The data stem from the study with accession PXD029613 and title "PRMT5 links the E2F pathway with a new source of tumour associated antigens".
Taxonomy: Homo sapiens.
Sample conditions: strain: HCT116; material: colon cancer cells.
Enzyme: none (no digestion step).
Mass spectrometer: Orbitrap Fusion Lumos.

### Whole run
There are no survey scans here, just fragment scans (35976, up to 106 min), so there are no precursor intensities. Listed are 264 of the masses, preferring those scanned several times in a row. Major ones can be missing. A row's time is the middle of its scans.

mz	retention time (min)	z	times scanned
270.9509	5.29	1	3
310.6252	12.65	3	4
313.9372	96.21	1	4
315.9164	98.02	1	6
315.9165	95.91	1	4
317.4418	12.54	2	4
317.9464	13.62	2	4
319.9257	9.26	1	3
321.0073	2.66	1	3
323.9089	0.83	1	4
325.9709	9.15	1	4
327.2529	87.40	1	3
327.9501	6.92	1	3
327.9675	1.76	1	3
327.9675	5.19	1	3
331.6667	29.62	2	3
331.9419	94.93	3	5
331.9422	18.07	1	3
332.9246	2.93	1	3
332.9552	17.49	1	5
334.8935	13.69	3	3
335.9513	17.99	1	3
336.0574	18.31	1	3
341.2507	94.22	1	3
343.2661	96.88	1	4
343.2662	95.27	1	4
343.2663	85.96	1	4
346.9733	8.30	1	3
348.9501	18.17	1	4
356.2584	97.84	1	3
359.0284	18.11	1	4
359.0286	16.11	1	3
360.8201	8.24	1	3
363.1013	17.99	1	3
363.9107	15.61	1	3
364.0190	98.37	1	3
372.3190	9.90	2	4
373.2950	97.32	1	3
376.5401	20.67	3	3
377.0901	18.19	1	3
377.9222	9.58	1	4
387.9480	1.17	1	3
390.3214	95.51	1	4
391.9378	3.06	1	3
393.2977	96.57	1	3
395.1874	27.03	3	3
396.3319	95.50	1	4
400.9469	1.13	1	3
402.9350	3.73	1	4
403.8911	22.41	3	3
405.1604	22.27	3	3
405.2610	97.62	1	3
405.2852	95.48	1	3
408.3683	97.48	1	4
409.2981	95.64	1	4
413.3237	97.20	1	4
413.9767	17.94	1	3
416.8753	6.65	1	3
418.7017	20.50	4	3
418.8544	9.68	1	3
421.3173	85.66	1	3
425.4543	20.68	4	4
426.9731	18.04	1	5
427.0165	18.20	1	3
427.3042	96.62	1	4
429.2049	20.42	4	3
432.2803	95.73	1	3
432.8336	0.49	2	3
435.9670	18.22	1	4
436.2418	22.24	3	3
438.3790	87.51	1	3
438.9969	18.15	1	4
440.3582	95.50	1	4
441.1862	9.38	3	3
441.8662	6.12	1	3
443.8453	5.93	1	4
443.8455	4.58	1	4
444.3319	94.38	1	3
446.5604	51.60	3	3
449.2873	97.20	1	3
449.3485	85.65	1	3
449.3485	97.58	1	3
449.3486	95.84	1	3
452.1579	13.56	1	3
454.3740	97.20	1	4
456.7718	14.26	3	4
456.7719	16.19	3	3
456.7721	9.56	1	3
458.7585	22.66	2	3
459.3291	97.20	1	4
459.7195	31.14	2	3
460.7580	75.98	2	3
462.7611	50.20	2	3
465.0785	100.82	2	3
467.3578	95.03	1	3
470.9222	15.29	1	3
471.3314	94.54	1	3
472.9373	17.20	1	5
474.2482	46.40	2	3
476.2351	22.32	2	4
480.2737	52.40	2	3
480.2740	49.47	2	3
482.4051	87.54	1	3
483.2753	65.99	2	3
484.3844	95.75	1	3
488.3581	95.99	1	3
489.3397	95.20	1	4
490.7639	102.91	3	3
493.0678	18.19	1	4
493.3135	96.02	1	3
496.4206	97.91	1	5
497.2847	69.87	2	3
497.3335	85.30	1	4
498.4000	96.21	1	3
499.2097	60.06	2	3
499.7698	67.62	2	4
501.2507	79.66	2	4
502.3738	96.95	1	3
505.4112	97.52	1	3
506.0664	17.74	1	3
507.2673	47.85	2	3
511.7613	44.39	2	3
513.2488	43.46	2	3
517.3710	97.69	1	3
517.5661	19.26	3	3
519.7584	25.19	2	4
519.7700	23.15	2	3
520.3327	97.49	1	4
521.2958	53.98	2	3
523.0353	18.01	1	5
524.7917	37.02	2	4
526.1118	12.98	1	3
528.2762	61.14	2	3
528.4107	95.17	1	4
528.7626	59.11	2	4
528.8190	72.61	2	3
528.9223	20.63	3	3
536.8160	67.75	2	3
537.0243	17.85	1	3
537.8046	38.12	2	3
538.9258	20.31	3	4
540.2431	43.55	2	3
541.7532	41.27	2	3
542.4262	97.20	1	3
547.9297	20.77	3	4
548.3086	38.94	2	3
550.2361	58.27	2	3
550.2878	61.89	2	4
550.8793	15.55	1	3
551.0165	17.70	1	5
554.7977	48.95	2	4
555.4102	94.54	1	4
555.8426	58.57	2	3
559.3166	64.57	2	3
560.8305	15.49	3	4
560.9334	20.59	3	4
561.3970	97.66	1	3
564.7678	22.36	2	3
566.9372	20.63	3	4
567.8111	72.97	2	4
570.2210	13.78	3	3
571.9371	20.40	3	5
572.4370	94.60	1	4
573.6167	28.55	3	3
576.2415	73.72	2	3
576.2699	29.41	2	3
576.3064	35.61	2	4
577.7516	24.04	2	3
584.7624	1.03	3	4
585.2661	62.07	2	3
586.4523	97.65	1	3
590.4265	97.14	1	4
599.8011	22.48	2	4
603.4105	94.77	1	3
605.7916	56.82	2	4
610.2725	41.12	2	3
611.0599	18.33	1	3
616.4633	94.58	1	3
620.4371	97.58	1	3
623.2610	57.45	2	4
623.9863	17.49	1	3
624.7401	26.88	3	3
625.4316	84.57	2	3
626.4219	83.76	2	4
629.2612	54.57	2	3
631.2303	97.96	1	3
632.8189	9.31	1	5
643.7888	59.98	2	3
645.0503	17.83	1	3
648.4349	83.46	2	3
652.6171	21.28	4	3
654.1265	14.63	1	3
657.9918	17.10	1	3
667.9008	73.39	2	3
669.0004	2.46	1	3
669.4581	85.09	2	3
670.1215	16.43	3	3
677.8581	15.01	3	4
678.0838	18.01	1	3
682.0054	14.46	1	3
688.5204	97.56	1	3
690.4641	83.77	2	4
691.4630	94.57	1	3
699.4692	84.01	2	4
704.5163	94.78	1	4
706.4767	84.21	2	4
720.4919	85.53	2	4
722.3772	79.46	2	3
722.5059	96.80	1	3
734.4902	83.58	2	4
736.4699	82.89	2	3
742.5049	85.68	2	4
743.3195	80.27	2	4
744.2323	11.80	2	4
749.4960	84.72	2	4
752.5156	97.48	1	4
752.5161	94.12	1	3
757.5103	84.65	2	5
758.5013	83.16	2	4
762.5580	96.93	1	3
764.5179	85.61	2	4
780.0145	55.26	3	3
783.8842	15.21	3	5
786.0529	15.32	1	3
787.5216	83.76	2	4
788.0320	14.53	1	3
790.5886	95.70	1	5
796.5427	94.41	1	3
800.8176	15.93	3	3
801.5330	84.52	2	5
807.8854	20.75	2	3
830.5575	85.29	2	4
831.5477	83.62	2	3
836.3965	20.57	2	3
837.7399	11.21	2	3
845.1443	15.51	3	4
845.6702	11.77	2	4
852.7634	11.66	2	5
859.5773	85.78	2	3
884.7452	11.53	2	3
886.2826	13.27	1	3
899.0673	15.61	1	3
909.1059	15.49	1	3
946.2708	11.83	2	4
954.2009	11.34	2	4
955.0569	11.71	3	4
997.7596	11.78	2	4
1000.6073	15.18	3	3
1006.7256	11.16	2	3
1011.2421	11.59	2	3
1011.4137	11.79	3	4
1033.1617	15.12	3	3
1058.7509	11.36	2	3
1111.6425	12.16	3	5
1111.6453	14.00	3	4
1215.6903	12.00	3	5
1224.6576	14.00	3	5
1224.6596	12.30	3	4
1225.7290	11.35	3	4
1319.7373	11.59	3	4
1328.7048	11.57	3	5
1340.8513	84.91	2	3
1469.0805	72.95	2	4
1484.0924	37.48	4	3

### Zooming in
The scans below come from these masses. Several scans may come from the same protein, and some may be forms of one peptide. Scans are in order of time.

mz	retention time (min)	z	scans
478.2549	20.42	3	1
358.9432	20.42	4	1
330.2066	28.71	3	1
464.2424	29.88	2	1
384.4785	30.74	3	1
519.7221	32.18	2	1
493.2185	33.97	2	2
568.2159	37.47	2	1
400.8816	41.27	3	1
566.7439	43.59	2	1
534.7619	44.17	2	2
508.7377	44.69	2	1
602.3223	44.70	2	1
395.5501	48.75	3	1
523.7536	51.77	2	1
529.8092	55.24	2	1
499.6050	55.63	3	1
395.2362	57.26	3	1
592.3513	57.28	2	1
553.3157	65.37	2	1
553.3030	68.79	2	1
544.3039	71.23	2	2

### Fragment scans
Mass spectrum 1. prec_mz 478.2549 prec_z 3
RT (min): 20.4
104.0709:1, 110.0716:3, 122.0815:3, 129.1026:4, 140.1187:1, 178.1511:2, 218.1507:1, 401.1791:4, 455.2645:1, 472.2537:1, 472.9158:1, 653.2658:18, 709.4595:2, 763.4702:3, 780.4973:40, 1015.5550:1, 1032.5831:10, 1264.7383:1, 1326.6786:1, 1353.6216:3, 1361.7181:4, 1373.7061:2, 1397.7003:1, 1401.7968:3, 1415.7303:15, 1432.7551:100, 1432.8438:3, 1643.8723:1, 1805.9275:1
Suggested sequence: REDHDKRRHLA
Estimated confidence: 60%
Source protein: Nucleosome-remodeling factor subunit BPTF (BPTF, Q12830), if the peptide is right
Fragment ions:
immonium H: 110.0716
b3: 401.1791
precursor-H2O(3+): 472.2537
b5: 653.2658
y6-NH3: 763.4702
y6: 780.4973
y8-NH3: 1015.5550
y8: 1032.5831
b10-NH3: 1326.6786
precursor: 1432.7551

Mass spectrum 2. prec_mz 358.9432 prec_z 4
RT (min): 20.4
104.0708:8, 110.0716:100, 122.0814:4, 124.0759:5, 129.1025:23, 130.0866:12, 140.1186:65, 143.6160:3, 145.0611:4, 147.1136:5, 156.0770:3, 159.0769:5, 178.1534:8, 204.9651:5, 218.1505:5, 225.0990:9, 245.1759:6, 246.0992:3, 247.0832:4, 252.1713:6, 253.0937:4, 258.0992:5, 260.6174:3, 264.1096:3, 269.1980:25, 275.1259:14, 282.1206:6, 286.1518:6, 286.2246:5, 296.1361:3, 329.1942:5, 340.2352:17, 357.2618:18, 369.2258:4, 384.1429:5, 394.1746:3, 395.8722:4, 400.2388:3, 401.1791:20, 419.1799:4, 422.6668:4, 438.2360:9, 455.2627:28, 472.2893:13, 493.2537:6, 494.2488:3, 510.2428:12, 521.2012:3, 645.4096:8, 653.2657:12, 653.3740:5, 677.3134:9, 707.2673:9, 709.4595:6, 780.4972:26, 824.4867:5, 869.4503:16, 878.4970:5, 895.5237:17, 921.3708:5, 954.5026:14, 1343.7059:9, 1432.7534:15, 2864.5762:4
Suggested sequence: REDHDKRRHLA
Estimated confidence: 99%
Source protein: Nucleosome-remodeling factor subunit BPTF (BPTF, Q12830)
Fragment ions:
immonium H: 110.0716
b4-H2O(2+): 260.6174
b2: 286.1518
b3: 401.1791
b5: 653.2657
y6: 780.4972
y7-NH3: 878.4970
y7: 895.5237
b10: 1343.7059
precursor: 1432.7534

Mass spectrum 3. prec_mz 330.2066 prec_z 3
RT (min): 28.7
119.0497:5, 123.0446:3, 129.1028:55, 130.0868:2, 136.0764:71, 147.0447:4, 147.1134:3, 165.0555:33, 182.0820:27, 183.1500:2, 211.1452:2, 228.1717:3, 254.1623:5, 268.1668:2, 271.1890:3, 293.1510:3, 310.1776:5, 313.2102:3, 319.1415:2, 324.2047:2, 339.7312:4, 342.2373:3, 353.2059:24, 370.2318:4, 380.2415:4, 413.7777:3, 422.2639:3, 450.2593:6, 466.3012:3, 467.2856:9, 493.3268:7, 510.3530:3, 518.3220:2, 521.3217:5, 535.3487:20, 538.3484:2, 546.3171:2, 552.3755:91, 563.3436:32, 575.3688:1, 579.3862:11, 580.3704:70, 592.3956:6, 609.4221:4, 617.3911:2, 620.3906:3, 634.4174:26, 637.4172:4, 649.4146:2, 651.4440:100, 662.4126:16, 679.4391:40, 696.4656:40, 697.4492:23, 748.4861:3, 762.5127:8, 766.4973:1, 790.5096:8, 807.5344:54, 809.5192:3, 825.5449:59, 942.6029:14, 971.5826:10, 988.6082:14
Suggested sequence: RRGPLVKY
Estimated confidence: 99%
Source protein: Galectin-3-binding protein (LGALS3BP, Q08380)
Fragment ions:
immonium Y: 136.0764
y1: 182.0820
int GPL: 268.1668
y2-NH3: 293.1510
y2: 310.1776
b2: 313.2102
precursor-H2O(3+): 324.2047
a3: 342.2373
b3-NH3: 353.2059
b3: 370.2318
b4-NH3: 450.2593
b4: 467.2856
a5: 552.3755
b5-NH3: 563.3436
b5: 580.3704
a6: 651.4440
b6-NH3: 662.4126
b6: 679.4391
b7-NH3: 790.5096
b7: 807.5344
precursor: 988.6082

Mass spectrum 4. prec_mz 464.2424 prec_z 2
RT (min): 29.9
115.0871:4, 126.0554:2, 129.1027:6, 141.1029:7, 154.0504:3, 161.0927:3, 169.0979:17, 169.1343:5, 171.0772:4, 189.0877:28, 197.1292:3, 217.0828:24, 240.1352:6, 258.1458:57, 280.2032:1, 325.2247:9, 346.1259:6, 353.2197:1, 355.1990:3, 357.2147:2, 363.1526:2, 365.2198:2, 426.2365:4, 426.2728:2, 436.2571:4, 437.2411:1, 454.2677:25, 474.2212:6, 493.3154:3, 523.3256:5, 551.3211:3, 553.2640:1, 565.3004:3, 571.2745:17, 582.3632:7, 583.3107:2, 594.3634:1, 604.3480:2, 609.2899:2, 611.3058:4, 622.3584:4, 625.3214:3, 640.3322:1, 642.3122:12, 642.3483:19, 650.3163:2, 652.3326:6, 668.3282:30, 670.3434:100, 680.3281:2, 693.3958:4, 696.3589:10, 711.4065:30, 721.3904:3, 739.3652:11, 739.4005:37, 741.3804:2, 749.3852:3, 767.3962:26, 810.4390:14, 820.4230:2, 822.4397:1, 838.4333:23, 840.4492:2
Suggested sequence: SEEKPVPAA
Estimated confidence: 99%
Source protein: Jupiter microtubule associated homolog 1 (JPT1, Q9UK76)
Fragment ions:
int PA-CO: 141.1029
y2: 161.0927
int PA: 169.0979
int PV-CO: 169.1343
a2: 189.0877
int PV: 197.1292
b2: 217.0828
y3-H2O: 240.1352
y3: 258.1458
int KPV: 325.2247
b3: 346.1259
int EKP: 355.1990
y4: 357.2147
int PVPA: 365.2198
y5: 454.2677
b4: 474.2212
b5-H2O: 553.2640
b5: 571.2745
y6: 582.3632
a6: 642.3483
b6-H2O: 652.3326
b6: 670.3434
y7-H2O: 693.3958
y7: 711.4065
a7: 739.4005
b7-H2O: 749.3852
b7: 767.3962
a8: 810.4390
b8-H2O: 820.4230
y8-H2O: 822.4397
b8: 838.4333
y8: 840.4492

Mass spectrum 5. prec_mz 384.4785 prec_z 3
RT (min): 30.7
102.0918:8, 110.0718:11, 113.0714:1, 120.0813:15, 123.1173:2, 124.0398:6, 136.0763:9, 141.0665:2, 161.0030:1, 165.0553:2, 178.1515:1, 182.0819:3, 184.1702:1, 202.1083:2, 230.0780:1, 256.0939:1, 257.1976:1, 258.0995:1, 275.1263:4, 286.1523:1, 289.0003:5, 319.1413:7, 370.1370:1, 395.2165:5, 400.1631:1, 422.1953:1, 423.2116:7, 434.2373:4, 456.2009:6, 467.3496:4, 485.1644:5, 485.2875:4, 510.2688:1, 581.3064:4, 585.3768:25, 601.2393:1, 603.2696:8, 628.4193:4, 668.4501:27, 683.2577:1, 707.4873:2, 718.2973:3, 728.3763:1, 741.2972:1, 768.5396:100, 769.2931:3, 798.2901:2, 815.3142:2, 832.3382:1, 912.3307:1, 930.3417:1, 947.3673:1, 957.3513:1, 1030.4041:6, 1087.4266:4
Suggested sequence: GM(ox)DNDFHHY
Estimated confidence: 99%
Source protein: Exosome complex exonuclease RRP44 (DIS3, Q9Y2L1)
Fragment ions:
immonium H: 110.0718
immonium F: 120.0813
immonium Y: 136.0763
b2-CH4SO: 141.0665
y1: 182.0819
b3-CH4SO: 256.0939
y2: 319.1413
b4-CH4SO: 370.1370
int DFH: 400.1631
int FHH: 422.1953
y3: 456.2009
b5-CH4SO: 485.1644
y4: 603.2696
y5: 718.2973
b7-CH4SO: 769.2931
y6-NH3: 815.3142
y6: 832.3382
y7-NH3: 930.3417
y7: 947.3673
y8-CH4SO: 1030.4041

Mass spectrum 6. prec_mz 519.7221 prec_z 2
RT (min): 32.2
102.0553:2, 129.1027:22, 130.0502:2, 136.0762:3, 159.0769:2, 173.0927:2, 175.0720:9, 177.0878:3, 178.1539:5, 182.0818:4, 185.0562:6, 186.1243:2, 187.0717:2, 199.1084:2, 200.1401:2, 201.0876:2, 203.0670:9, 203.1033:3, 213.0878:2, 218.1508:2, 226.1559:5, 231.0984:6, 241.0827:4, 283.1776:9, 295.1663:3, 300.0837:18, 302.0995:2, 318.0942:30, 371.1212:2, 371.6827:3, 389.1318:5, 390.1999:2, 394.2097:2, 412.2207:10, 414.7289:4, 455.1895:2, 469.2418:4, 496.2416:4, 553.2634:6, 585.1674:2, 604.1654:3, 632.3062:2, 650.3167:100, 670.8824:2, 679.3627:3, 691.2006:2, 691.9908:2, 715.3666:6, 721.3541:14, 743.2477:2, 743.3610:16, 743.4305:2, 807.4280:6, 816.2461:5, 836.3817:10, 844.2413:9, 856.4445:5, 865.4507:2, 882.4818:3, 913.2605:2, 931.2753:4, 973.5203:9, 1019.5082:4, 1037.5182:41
Suggested sequence: DSDAPGKEGY
Estimated confidence: 99%
Source protein: PHD finger protein 13 (PHF13, Q86YI8)
Fragment ions:
immonium E: 102.0553
immonium Y: 136.0762
int DA-CO: 159.0769
a2: 175.0720
y1: 182.0818
b2-H2O: 185.0562
int GK: 186.1243
int DA: 187.0717
b2: 203.0670
int PGK: 283.1776
b3-H2O: 300.0837
b3: 318.0942
b4-H2O: 371.1212
b4: 389.1318
int PGKE: 412.2207
int PGKEG: 469.2418
y4: 496.2416
y5: 553.2634
y6-H2O: 632.3062
y6: 650.3167
y7: 721.3541
y8: 836.3817

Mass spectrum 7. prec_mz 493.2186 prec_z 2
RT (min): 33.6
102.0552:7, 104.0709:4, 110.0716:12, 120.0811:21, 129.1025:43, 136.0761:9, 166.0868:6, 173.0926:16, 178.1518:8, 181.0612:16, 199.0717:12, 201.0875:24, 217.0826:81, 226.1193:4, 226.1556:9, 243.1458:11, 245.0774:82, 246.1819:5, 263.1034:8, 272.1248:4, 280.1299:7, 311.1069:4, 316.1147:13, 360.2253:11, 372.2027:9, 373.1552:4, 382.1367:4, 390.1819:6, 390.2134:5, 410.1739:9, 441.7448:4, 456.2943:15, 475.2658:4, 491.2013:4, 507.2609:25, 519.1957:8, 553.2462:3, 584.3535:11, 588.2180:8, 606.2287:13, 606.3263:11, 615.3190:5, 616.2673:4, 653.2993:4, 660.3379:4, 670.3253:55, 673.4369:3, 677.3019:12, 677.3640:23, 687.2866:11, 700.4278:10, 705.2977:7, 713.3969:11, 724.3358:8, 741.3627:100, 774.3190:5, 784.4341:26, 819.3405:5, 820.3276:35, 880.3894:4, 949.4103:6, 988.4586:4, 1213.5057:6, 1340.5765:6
Suggested sequence: DEAYM(ox)NKV
Estimated confidence: 99%
Source protein: Keratin, type II cytoskeletal 8 (KRT8, P05787) (or a close relative)
Fragment ions:
immonium E: 102.0552
immonium Y: 136.0761
int EA-CO: 173.0926
int EA: 201.0875
a2: 217.0826
int NK: 243.1458
b2: 245.0774
y2: 246.1819
int YM(ox): 311.1069
b3: 316.1147
y3: 360.2253
int M(ox)NK: 390.1819
y4: 507.2609
int YM(ox)NK: 553.2462
y5-CH4SO: 606.3263
y5-NH3: 653.2993
y5: 670.3253
y6-CH4SO: 677.3640
y6-NH3: 724.3358
y6: 741.3627
Likely co-fragmented peptide: DEHHSVNF/2 at m/z 492.71, with y1 166.0868, y2 280.1299, b3 382.1367, b4 519.1957, b5 606.2287, b6 705.2977, b7 819.3405

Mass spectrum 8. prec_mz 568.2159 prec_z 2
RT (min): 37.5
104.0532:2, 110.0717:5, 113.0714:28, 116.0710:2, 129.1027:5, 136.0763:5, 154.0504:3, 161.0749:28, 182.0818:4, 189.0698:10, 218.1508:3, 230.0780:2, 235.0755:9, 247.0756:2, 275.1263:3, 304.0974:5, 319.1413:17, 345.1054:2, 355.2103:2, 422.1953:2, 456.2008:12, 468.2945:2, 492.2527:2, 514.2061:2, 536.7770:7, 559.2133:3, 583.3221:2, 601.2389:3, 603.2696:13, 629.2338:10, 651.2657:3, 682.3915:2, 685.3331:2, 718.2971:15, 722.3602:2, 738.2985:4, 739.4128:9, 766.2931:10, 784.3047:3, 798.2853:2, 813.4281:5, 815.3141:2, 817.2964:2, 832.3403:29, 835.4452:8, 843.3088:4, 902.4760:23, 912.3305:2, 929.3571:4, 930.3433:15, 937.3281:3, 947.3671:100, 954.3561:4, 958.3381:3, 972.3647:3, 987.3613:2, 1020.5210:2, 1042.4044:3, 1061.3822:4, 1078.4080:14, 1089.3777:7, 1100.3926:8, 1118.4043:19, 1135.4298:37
Compared with scan 5, the neutral mass is about 16.00 Da lighter. Shared peaks include scan 5's y1, y2, y3, y4, y5, y6 and y7.
Suggested sequence: GMDNDFHHY
Estimated confidence: 99%
Source protein: Exosome complex exonuclease RRP44 (DIS3, Q9Y2L1)
Fragment ions:
immonium M: 104.0532
immonium H: 110.0717
immonium Y: 136.0763
a2: 161.0749
y1: 182.0818
b2: 189.0698
int DN: 230.0780
int MD: 247.0756
int HH: 275.1263
b3: 304.0974
y2: 319.1413
int DND: 345.1054
int FHH: 422.1953
y3: 456.2008
int NDFH: 514.2061
precursor-H2O(2+): 559.2133
y4: 603.2696
y5: 718.2971
y6-NH3: 815.3141
b7: 817.2964
y6: 832.3403
y7-H2O: 929.3571
y7-NH3: 930.3433
b8-NH3: 937.3281
y7: 947.3671
b8: 954.3561
y8-NH3: 1061.3822
y8: 1078.4080
precursor: 1135.4298

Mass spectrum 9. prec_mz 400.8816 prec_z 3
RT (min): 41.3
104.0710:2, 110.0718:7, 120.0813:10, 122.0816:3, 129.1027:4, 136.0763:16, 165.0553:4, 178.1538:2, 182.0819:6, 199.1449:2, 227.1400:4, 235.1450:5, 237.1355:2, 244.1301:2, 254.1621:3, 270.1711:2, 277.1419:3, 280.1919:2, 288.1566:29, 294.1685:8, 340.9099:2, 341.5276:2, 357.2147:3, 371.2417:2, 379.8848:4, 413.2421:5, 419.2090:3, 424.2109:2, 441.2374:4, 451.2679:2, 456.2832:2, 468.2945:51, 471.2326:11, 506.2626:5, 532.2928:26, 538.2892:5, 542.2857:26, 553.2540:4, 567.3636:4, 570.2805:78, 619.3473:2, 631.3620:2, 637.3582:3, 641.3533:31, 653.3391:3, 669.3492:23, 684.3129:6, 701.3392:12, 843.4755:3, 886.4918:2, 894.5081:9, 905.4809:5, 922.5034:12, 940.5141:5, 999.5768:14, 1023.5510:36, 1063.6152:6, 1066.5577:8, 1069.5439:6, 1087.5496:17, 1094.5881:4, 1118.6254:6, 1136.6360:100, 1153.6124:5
Suggested sequence: HRFEVPRM(ox)L
Estimated confidence: 99%
Source protein: Intraflagellar transport protein 140 homolog (IFT140, Q96RY7)
Fragment ions:
immonium H: 110.0718
immonium F: 120.0813
b2-NH3: 277.1419
b2: 294.1685
y3-CH4SO: 371.2417
a3: 413.2421
b3-NH3: 424.2109
b3: 441.2374
y4-CH4SO: 468.2945
y4: 532.2928
a4: 542.2857
b4-NH3: 553.2540
y5-CH4SO: 567.3636
b4: 570.2805
y5: 631.3620
a5: 641.3533
b5: 669.3492
y7-CH4SO: 843.4755
a7: 894.5081
b7-NH3: 905.4809
b7: 922.5034
y8-CH4SO: 999.5768
b8: 1069.5439

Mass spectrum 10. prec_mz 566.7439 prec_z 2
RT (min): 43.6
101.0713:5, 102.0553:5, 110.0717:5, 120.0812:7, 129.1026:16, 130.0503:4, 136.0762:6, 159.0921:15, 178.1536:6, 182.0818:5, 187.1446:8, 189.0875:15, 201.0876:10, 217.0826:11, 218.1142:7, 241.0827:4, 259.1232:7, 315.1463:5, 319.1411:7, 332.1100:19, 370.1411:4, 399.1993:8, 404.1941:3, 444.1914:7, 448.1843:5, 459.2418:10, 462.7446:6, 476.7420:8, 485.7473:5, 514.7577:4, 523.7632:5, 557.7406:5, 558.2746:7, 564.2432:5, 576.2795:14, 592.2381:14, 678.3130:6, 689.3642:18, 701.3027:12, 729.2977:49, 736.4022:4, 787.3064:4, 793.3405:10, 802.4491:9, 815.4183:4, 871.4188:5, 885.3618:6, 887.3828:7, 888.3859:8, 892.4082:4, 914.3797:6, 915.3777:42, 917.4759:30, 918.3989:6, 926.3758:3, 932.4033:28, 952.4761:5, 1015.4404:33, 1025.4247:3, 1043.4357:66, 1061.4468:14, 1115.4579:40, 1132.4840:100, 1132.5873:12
Suggested sequence: (pyro)-QEVDHHWQA
Estimated confidence: 99%
Source protein: MAP kinase-activated protein kinase 3 (MAPKAPK3, Q16644)
Fragment ions:
immonium Q: 101.0713
immonium E: 102.0553
immonium H: 110.0717
immonium W: 159.0921
y2-NH3: 201.0876
y2: 218.1142
b2: 241.0827
y3: 404.1941
precursor-H2O(2+): 557.7406
a5: 564.2432
b5: 592.2381
y5: 678.3130
a6: 701.3027
b6: 729.2977
y6: 793.3405
a7: 887.3828
a7 iso1: 888.3859
y7: 892.4082
b7: 915.3777
a8: 1015.4404
b8-H2O: 1025.4247
b8: 1043.4357
precursor: 1132.4840
Likely co-fragmented peptide: SEDLLKEHY/2 at m/z 567.28, with y1 182.0818, b2 217.0826, y2 319.1411, b3 332.1100, y3 448.1843, b5 558.2746, y4 576.2795, y5 689.3642, y6 802.4491, b7 815.4183, y7 917.4759, b8 952.4761

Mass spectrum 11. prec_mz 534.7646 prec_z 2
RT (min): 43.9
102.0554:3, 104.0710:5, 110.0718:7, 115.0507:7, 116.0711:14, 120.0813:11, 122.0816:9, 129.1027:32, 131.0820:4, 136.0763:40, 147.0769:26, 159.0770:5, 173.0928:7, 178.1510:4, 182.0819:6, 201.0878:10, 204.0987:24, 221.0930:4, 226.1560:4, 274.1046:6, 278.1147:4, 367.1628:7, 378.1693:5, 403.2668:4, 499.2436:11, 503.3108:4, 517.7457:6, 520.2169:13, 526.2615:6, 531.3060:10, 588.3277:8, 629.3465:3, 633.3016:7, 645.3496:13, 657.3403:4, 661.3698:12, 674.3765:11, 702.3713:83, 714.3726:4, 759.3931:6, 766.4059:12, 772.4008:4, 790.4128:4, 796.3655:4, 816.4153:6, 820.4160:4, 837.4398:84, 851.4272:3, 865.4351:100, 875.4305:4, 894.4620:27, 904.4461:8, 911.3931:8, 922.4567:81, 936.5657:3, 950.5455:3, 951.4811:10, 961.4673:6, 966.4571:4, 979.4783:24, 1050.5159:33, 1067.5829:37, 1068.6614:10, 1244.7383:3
Suggested sequence: FRGGLGGGYGGA
Estimated confidence: 99%
Source protein: Keratin, type II cytoskeletal 8 (KRT8, P05787) (or a close relative)
Fragment ions:
int GG: 115.0507
immonium F: 120.0813
immonium Y: 136.0763
y2: 147.0769
y3: 204.0987
int GY: 221.0930
int GGY: 278.1147
y4: 367.1628
a5: 503.3108
b5: 531.3060
b6: 588.3277
b7: 645.3496
a8: 674.3765
b8: 702.3713
a9: 837.4398
b9: 865.4351
a10: 894.4620
b10-H2O: 904.4461
b10: 922.4567
a11: 951.4811
b11-H2O: 961.4673
b11: 979.4783
Likely co-fragmented peptide: SADYIGGSHY/2 at m/z 535.23, with b2 159.0770, y1 182.0819, b3 274.1046, y5 520.2169, y6 633.3016, y7 796.3655, y8 911.3931

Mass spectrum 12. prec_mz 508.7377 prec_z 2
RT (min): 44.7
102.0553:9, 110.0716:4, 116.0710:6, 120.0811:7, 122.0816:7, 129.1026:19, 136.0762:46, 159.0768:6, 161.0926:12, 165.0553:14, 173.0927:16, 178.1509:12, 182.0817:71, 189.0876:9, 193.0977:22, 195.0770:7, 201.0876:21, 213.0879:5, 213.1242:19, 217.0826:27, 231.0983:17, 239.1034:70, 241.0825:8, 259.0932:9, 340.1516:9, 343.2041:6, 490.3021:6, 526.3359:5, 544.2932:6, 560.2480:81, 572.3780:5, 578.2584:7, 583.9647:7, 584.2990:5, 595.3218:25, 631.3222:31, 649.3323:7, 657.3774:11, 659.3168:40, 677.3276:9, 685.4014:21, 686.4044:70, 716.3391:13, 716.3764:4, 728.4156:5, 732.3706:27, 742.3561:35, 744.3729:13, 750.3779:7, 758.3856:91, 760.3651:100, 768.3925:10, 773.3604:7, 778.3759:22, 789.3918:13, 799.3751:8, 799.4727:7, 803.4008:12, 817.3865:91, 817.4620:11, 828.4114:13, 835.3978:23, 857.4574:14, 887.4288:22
Suggested sequence: EEYRVTGY
Estimated confidence: 99%
Source protein: Nucleosome-remodeling factor subunit BPTF (BPTF, Q12830)
Fragment ions:
a1: 102.0553
immonium Y: 136.0762
int TG: 159.0768
y1: 182.0817
a2: 231.0983
y2: 239.1034
b2-H2O: 241.0825
b2: 259.0932
y3: 340.1516
b4-H2O: 560.2480
b4: 578.2584
y5: 595.3218
a5: 649.3323
b5-H2O: 659.3168
b5: 677.3276
a6: 750.3779
y6: 758.3856
b6-H2O: 760.3651
b6: 778.3759
b7-H2O: 817.3865
b7: 835.3978
y7: 887.4288
Likely co-fragmented peptide: AEMNGKLIAA/2 at m/z 509.27, with y2 161.0926, b2 201.0876, y6 572.3780, b7 744.3729, y8 817.4620, b8 857.4574

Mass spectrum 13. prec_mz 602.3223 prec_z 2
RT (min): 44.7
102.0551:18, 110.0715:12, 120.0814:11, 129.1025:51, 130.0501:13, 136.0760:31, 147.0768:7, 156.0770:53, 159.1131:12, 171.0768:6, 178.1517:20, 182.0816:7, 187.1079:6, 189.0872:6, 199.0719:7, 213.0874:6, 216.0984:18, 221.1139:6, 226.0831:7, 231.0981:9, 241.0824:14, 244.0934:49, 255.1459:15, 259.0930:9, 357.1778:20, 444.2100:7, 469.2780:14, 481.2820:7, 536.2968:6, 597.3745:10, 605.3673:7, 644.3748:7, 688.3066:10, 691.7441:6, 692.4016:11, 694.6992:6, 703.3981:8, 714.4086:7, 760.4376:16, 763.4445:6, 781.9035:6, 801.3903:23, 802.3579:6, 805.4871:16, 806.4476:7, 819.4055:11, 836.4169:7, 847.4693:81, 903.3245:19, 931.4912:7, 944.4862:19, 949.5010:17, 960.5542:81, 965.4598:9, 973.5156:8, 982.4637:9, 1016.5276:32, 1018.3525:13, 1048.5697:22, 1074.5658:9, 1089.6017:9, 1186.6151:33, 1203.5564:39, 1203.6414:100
Suggested sequence: NELSYKTIVH
Estimated confidence: 99%
Source protein: COP9 signalosome complex subunit 4 (COPS4, Q9BT78)
Fragment ions:
immonium E: 102.0551
immonium H: 110.0715
immonium Y: 136.0760
y1: 156.0770
a2: 216.0984
b2-H2O: 226.0831
b2: 244.0934
y2: 255.1459
b3: 357.1778
b4: 444.2100
y4: 469.2780
y9-H2O(2+): 536.2968
y5: 597.3745
y6: 760.4376
b7: 836.4169
y7: 847.4693
b8-H2O: 931.4912
b8: 949.5010
y8: 960.5542
b9: 1048.5697
y9: 1089.6017
precursor: 1203.6414

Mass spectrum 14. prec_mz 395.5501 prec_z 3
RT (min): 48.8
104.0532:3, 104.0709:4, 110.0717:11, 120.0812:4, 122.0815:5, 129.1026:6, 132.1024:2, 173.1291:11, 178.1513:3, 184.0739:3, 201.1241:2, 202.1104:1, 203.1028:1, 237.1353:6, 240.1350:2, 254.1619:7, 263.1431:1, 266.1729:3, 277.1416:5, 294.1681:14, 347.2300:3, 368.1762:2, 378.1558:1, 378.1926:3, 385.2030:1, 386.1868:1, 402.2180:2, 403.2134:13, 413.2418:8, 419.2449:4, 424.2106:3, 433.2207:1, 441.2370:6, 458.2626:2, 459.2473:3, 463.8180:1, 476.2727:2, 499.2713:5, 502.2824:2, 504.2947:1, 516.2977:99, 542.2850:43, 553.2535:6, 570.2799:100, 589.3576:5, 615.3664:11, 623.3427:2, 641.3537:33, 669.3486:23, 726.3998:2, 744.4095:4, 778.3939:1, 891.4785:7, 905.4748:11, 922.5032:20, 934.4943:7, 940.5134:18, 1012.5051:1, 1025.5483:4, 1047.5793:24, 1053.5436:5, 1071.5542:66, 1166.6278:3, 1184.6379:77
Relative to scan 9, the neutral mass is about 15.99 Da lighter. Recurring here: scan 9's b2, b3, b4, b5 and b7. Shifted by that mass: that scan's b8 to 1053.5436, y4 to 516.2977, y5 to 615.3664.
Suggested sequence: HRFEVPRML
Estimated confidence: 99%
Source protein: Intraflagellar transport protein 140 homolog (IFT140, Q96RY7)
Fragment ions:
immonium M: 104.0532
immonium H: 110.0717
immonium F: 120.0812
y1: 132.1024
int PR: 254.1619
y2: 263.1431
a2: 266.1729
b2-NH3: 277.1416
b2: 294.1681
int PRM: 385.2030
y3-NH3: 402.2180
a3: 413.2418
y3: 419.2449
b3-NH3: 424.2106
int RFE: 433.2207
b3: 441.2370
y4-NH3: 499.2713
y4: 516.2977
a4: 542.2850
b4-NH3: 553.2535
b4: 570.2799
y5: 615.3664
a5: 641.3537
b5: 669.3486
y6-H2O: 726.3998
y6: 744.4095
y7: 891.4785
b7-NH3: 905.4748
b7: 922.5032
a8: 1025.5483
y8: 1047.5793
b8: 1053.5436
precursor: 1184.6379

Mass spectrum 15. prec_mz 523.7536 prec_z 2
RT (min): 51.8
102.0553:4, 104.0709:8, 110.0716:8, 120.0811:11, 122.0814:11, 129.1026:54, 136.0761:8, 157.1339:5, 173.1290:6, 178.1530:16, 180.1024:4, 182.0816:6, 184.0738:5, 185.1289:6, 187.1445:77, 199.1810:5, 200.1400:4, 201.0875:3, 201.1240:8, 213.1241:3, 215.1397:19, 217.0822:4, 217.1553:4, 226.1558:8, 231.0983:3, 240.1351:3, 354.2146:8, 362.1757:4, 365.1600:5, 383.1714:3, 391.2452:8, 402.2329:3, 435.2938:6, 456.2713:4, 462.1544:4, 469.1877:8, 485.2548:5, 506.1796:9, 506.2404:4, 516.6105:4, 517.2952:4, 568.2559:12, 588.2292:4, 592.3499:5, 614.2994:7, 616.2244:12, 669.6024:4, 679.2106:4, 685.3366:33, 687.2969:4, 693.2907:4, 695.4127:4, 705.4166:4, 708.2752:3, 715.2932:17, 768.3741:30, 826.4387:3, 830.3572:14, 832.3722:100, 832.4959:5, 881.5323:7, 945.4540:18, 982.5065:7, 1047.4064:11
Suggested sequence: TLM(ox)AEMHVV
Estimated confidence: 99%
Source protein: Nucleosome-remodeling factor subunit BPTF (BPTF, Q12830)
Fragment ions:
immonium E: 102.0553
immonium H: 110.0716
a2: 187.1445
int AE: 201.0875
b2: 215.1397
y2: 217.1553
y3: 354.2146
b3: 362.1757
int AEMH: 469.1877
y4: 485.2548
y5: 614.2994
y6: 685.3366
b6: 693.2907
y7-CH4SO: 768.3741
b7: 830.3572
y7: 832.3722
y8: 945.4540

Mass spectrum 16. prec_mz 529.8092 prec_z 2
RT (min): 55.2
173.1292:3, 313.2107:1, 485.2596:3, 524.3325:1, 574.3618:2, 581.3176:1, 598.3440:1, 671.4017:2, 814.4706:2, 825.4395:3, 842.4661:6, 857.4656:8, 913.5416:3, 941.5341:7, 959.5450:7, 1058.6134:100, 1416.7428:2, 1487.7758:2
Suggested sequence: RRGDLPFVV
Estimated confidence: 99%
Source protein: Myosin-9 (MYH9, P35579)
Fragment ions:
b2: 313.2107
b4: 485.2596
y5: 574.3618
b5-NH3: 581.3176
b5: 598.3440
a7: 814.4706
b7-NH3: 825.4395
b7: 842.4661
a8: 913.5416
b8: 941.5341
precursor: 1058.6134

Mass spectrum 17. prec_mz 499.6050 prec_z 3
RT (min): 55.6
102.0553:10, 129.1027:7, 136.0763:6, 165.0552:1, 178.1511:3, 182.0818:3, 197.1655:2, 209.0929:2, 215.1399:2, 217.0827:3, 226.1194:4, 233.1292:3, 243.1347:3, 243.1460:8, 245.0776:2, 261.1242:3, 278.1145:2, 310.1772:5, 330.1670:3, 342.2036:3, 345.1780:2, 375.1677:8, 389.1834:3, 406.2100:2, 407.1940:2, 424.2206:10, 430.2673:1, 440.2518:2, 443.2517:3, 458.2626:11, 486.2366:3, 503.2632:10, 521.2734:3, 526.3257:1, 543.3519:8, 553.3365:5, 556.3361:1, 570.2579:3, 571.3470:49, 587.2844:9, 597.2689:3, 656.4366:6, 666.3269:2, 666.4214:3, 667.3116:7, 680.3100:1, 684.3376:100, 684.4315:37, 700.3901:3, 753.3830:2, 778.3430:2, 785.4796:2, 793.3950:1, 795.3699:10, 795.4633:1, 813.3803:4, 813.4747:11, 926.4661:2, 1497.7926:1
Suggested sequence: KTDLLLEPYNKY
Estimated confidence: 99%
Source protein: Myosin-9 (MYH9, P35579)
Fragment ions:
immonium E: 102.0553
immonium Y: 136.0763
y1: 182.0818
int LE-CO: 215.1399
int TD: 217.0827
int PY-CO: 233.1292
int LE: 243.1347
int NK: 243.1460
int PY: 261.1242
int YN: 278.1145
y2: 310.1772
int TDL: 330.1670
int DLL: 342.2036
b3: 345.1780
int PYN: 375.1677
y3-H2O: 406.2100
y6(2+): 407.1940
y3: 424.2206
a4: 430.2673
b4-H2O: 440.2518
int TDLL: 443.2517
b4: 458.2626
int PYNK: 503.2632
a5: 543.3519
b5-H2O: 553.3365
y4-NH3: 570.2579
b5: 571.3470
y4: 587.2844
a6: 656.4366
b6-H2O: 666.4214
y5-NH3: 667.3116
y5: 684.3376
b6: 684.4315
a7: 785.4796
y6-H2O: 795.3699
b7-H2O: 795.4633
y6: 813.3803
b7: 813.4747
y7: 926.4661

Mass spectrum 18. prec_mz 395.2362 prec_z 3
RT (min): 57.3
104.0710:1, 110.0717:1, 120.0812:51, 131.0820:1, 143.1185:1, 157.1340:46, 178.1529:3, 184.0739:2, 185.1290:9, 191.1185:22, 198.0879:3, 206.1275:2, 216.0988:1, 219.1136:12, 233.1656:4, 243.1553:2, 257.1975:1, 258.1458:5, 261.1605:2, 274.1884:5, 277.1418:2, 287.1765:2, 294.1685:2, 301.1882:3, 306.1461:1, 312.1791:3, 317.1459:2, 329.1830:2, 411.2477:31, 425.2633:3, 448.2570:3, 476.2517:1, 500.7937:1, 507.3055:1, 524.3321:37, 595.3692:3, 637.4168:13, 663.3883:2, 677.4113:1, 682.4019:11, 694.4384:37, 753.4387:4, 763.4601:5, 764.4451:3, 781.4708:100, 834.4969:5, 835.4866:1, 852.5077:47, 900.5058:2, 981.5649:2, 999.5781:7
Suggested sequence: ALFASGLIHRV
Estimated confidence: 99%
Source protein: Dolichyl-diphosphooligosaccharide--protein glycosyltransferase subunit KCP2 (KRTCAP2, Q8N6L1)
Fragment ions:
immonium H: 110.0717
immonium F: 120.0812
a2: 157.1340
b2: 185.1290
int FA-CO: 191.1185
int ASG-H2O: 198.0879
y3(2+): 206.1275
int ASG: 216.0988
int FA: 219.1136
int LF-CO: 233.1656
int SGL: 258.1458
int LF: 261.1605
y2: 274.1884
int HR: 294.1685
int FAS: 306.1461
int ASGL: 329.1830
y3: 411.2477
y4-NH3: 507.3055
y4: 524.3321
y5: 637.4168
y6-NH3: 677.4113
y6: 694.4384
y7-H2O: 763.4601
y7-NH3: 764.4451
y7: 781.4708
y8-H2O: 834.4969
y8-NH3: 835.4866
y8: 852.5077
y9-H2O: 981.5649
y9: 999.5781

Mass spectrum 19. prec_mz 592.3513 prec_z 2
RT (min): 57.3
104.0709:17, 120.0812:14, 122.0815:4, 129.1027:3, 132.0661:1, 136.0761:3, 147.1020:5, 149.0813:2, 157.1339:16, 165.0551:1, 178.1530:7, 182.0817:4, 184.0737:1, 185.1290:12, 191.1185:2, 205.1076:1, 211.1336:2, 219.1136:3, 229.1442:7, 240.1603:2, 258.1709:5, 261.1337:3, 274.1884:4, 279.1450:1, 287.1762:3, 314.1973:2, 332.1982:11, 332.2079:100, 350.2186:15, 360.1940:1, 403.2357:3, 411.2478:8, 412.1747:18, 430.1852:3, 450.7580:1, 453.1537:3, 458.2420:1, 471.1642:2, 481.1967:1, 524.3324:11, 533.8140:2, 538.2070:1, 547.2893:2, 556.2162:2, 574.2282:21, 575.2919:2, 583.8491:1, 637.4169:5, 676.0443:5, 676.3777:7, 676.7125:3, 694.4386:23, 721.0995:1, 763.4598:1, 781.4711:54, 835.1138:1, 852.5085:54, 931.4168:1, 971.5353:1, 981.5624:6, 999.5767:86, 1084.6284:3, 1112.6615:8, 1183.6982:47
Same neutral mass as scan 18, in a different charge state and at about the same time. Shared peaks include scan 18's y2, y3, y4, y5, y6, y7, y8 and y9.
Suggested sequence: ALFASGLIHRV
Estimated confidence: 99%
Source protein: Dolichyl-diphosphooligosaccharide--protein glycosyltransferase subunit KCP2 (KRTCAP2, Q8N6L1)
Fragment ions:
immonium F: 120.0812
a2: 157.1339
b2: 185.1290
int FA-CO: 191.1185
int FA: 219.1136
y2: 274.1884
b3: 332.1982
b4: 403.2357
y3: 411.2478
y4: 524.3324
b10(2+): 533.8140
b6: 547.2893
y5: 637.4169
y6: 694.4386
y7-H2O: 763.4598
y7: 781.4711
y8: 852.5085
y9-H2O: 981.5624
y9: 999.5767
y10: 1112.6615
precursor: 1183.6982

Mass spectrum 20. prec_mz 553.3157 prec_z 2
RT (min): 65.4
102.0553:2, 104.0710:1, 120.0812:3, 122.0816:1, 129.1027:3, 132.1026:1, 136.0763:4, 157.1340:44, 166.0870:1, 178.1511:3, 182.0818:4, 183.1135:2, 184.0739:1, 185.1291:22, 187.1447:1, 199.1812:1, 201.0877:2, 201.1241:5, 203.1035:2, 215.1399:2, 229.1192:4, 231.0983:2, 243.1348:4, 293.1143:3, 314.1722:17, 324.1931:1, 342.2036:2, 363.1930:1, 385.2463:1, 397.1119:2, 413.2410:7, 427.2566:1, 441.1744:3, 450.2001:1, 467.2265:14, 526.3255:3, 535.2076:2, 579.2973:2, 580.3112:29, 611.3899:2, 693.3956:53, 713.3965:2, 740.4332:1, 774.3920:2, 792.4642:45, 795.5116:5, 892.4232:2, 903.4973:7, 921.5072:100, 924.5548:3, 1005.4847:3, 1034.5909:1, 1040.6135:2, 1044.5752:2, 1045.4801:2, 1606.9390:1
Suggested sequence: AIEVLIREY
Estimated confidence: 99%
Source protein: RNA-binding protein 25 (RBM25, P49756)
Fragment ions:
immonium E: 102.0553
immonium Y: 136.0763
a2: 157.1340
y1: 182.0818
b2: 185.1291
int EV-CO: 201.1241
int IE-CO: 215.1399
int EV: 229.1192
int IE: 243.1348
y2-H2O: 293.1143
b3: 314.1722
int IEV-H2O: 324.1931
int IEV: 342.2036
a4: 385.2463
b4: 413.2410
y3-NH3: 450.2001
y3: 467.2265
b5: 526.3255
y4: 580.3112
y5: 693.3956
y6: 792.4642
b7: 795.5116
y7-H2O: 903.4973
y7: 921.5072
b8: 924.5548
y8: 1034.5909

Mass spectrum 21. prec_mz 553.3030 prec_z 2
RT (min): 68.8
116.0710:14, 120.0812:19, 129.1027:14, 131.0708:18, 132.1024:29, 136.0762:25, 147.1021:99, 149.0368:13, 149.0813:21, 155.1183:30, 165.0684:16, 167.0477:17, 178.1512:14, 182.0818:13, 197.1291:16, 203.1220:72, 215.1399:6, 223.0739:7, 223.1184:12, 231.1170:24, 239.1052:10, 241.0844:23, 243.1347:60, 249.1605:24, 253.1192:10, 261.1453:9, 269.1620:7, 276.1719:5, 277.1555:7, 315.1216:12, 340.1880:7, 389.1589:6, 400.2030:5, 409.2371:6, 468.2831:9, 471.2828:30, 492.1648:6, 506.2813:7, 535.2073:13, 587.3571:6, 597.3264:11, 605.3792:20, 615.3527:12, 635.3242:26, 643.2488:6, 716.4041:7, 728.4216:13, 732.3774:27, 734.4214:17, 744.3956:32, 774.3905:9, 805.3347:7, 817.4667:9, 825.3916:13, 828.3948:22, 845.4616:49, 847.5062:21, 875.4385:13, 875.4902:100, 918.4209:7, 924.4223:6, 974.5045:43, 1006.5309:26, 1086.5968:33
Suggested sequence: VMFKEPIEI
Estimated confidence: 99%
Source protein: BTB/POZ domain-containing protein 1 (BTBD1, Q9H0C5)
Fragment ions:
immonium F: 120.0812
y1: 132.1024
a2: 203.1220
b2: 231.1170
y2-H2O: 243.1347
y2: 261.1453
int FK: 276.1719
int EPI: 340.1880
int KEPI: 468.2831
y4: 471.2828
b4: 506.2813
b5: 635.3242
y6: 728.4216
b6: 732.3774
a7: 817.4667
b7: 845.4616
y7: 875.4902
b8: 974.5045
y8: 1006.5309

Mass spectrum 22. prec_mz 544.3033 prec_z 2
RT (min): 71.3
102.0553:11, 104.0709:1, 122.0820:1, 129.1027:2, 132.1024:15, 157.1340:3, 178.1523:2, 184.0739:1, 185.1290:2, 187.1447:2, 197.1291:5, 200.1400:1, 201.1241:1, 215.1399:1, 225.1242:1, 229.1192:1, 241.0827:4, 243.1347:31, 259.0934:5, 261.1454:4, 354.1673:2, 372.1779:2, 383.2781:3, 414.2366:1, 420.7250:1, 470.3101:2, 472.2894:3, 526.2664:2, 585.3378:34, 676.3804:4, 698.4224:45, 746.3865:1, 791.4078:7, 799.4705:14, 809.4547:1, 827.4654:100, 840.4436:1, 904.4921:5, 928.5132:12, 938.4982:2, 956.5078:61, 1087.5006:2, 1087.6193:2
Suggested sequence: RLLSDLEEL
Estimated confidence: 95%
Source protein: Coiled-coil domain-containing protein 28A (CCDC28A, Q8IWP9)
Fragment ions:
immonium E: 102.0553
y1: 132.1024
int LS: 201.1241
int DL: 229.1192
int EE-H2O: 241.0827
y2-H2O: 243.1347
int EE: 259.0934
y2: 261.1454
y3-H2O: 372.1779
b3: 383.2781
b7(2+): 414.2366
b4: 470.3101
b5: 585.3378
b6: 698.4224
a7: 799.4705
b7-H2O: 809.4547
b7: 827.4654
a8: 928.5132
b8-H2O: 938.4982
b8: 956.5078

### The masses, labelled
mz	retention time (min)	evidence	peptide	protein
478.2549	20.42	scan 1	REDHDKRRHLA (uncertain)	BPTF, if the peptide is right
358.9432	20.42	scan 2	REDHDKRRHLA	BPTF
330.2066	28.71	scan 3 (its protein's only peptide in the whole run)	RRGPLVKY	LGALS3BP (rests on one peptide)
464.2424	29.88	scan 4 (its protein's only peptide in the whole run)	SEEKPVPAA	JPT1 (rests on one peptide)
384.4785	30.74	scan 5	GM(ox)DNDFHHY	DIS3
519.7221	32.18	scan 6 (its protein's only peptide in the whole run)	DSDAPGKEGY	PHF13 (rests on one peptide)
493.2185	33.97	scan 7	DEAYM(ox)NKV	KRT8 (or a close relative)
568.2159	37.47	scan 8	GMDNDFHHY	DIS3
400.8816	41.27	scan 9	HRFEVPRM(ox)L	IFT140
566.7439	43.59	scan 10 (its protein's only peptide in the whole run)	(pyro)-QEVDHHWQA	MAPKAPK3 (rests on one peptide)
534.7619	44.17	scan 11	FRGGLGGGYGGA	KRT8 (or a close relative)
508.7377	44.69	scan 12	EEYRVTGY	BPTF
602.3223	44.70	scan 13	NELSYKTIVH	COPS4
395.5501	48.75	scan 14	HRFEVPRML	IFT140
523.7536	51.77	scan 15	TLM(ox)AEMHVV	BPTF
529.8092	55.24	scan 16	RRGDLPFVV	MYH9
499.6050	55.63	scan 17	KTDLLLEPYNKY	MYH9
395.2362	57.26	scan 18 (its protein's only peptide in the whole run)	ALFASGLIHRV	KRTCAP2 (rests on one peptide)
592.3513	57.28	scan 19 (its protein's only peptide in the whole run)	ALFASGLIHRV	KRTCAP2 (rests on one peptide)
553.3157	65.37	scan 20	AIEVLIREY	RBM25
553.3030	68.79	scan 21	VMFKEPIEI	BTBD1
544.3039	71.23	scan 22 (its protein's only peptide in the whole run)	RLLSDLEEL	CCDC28A (rests on one peptide)

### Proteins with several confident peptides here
- Scans 2, 12 and 15: 3 peptides of Nucleosome-remodeling factor subunit BPTF (BPTF, Q12830). These scans cover residues 281-289, 868-878 and 1024-1031 of its 3046 residues. Scan 1 may belong here too.
- Scans 7 and 11: 2 peptides of Keratin, type II cytoskeletal 8 (KRT8, P05787). These scans cover residues 46-57 and 201-208 of its 483 residues.
- Scans 16 and 17: 2 peptides of Myosin-9 (MYH9, P35579). These scans cover residues 289-300 and 1922-1930 of its 1960 residues.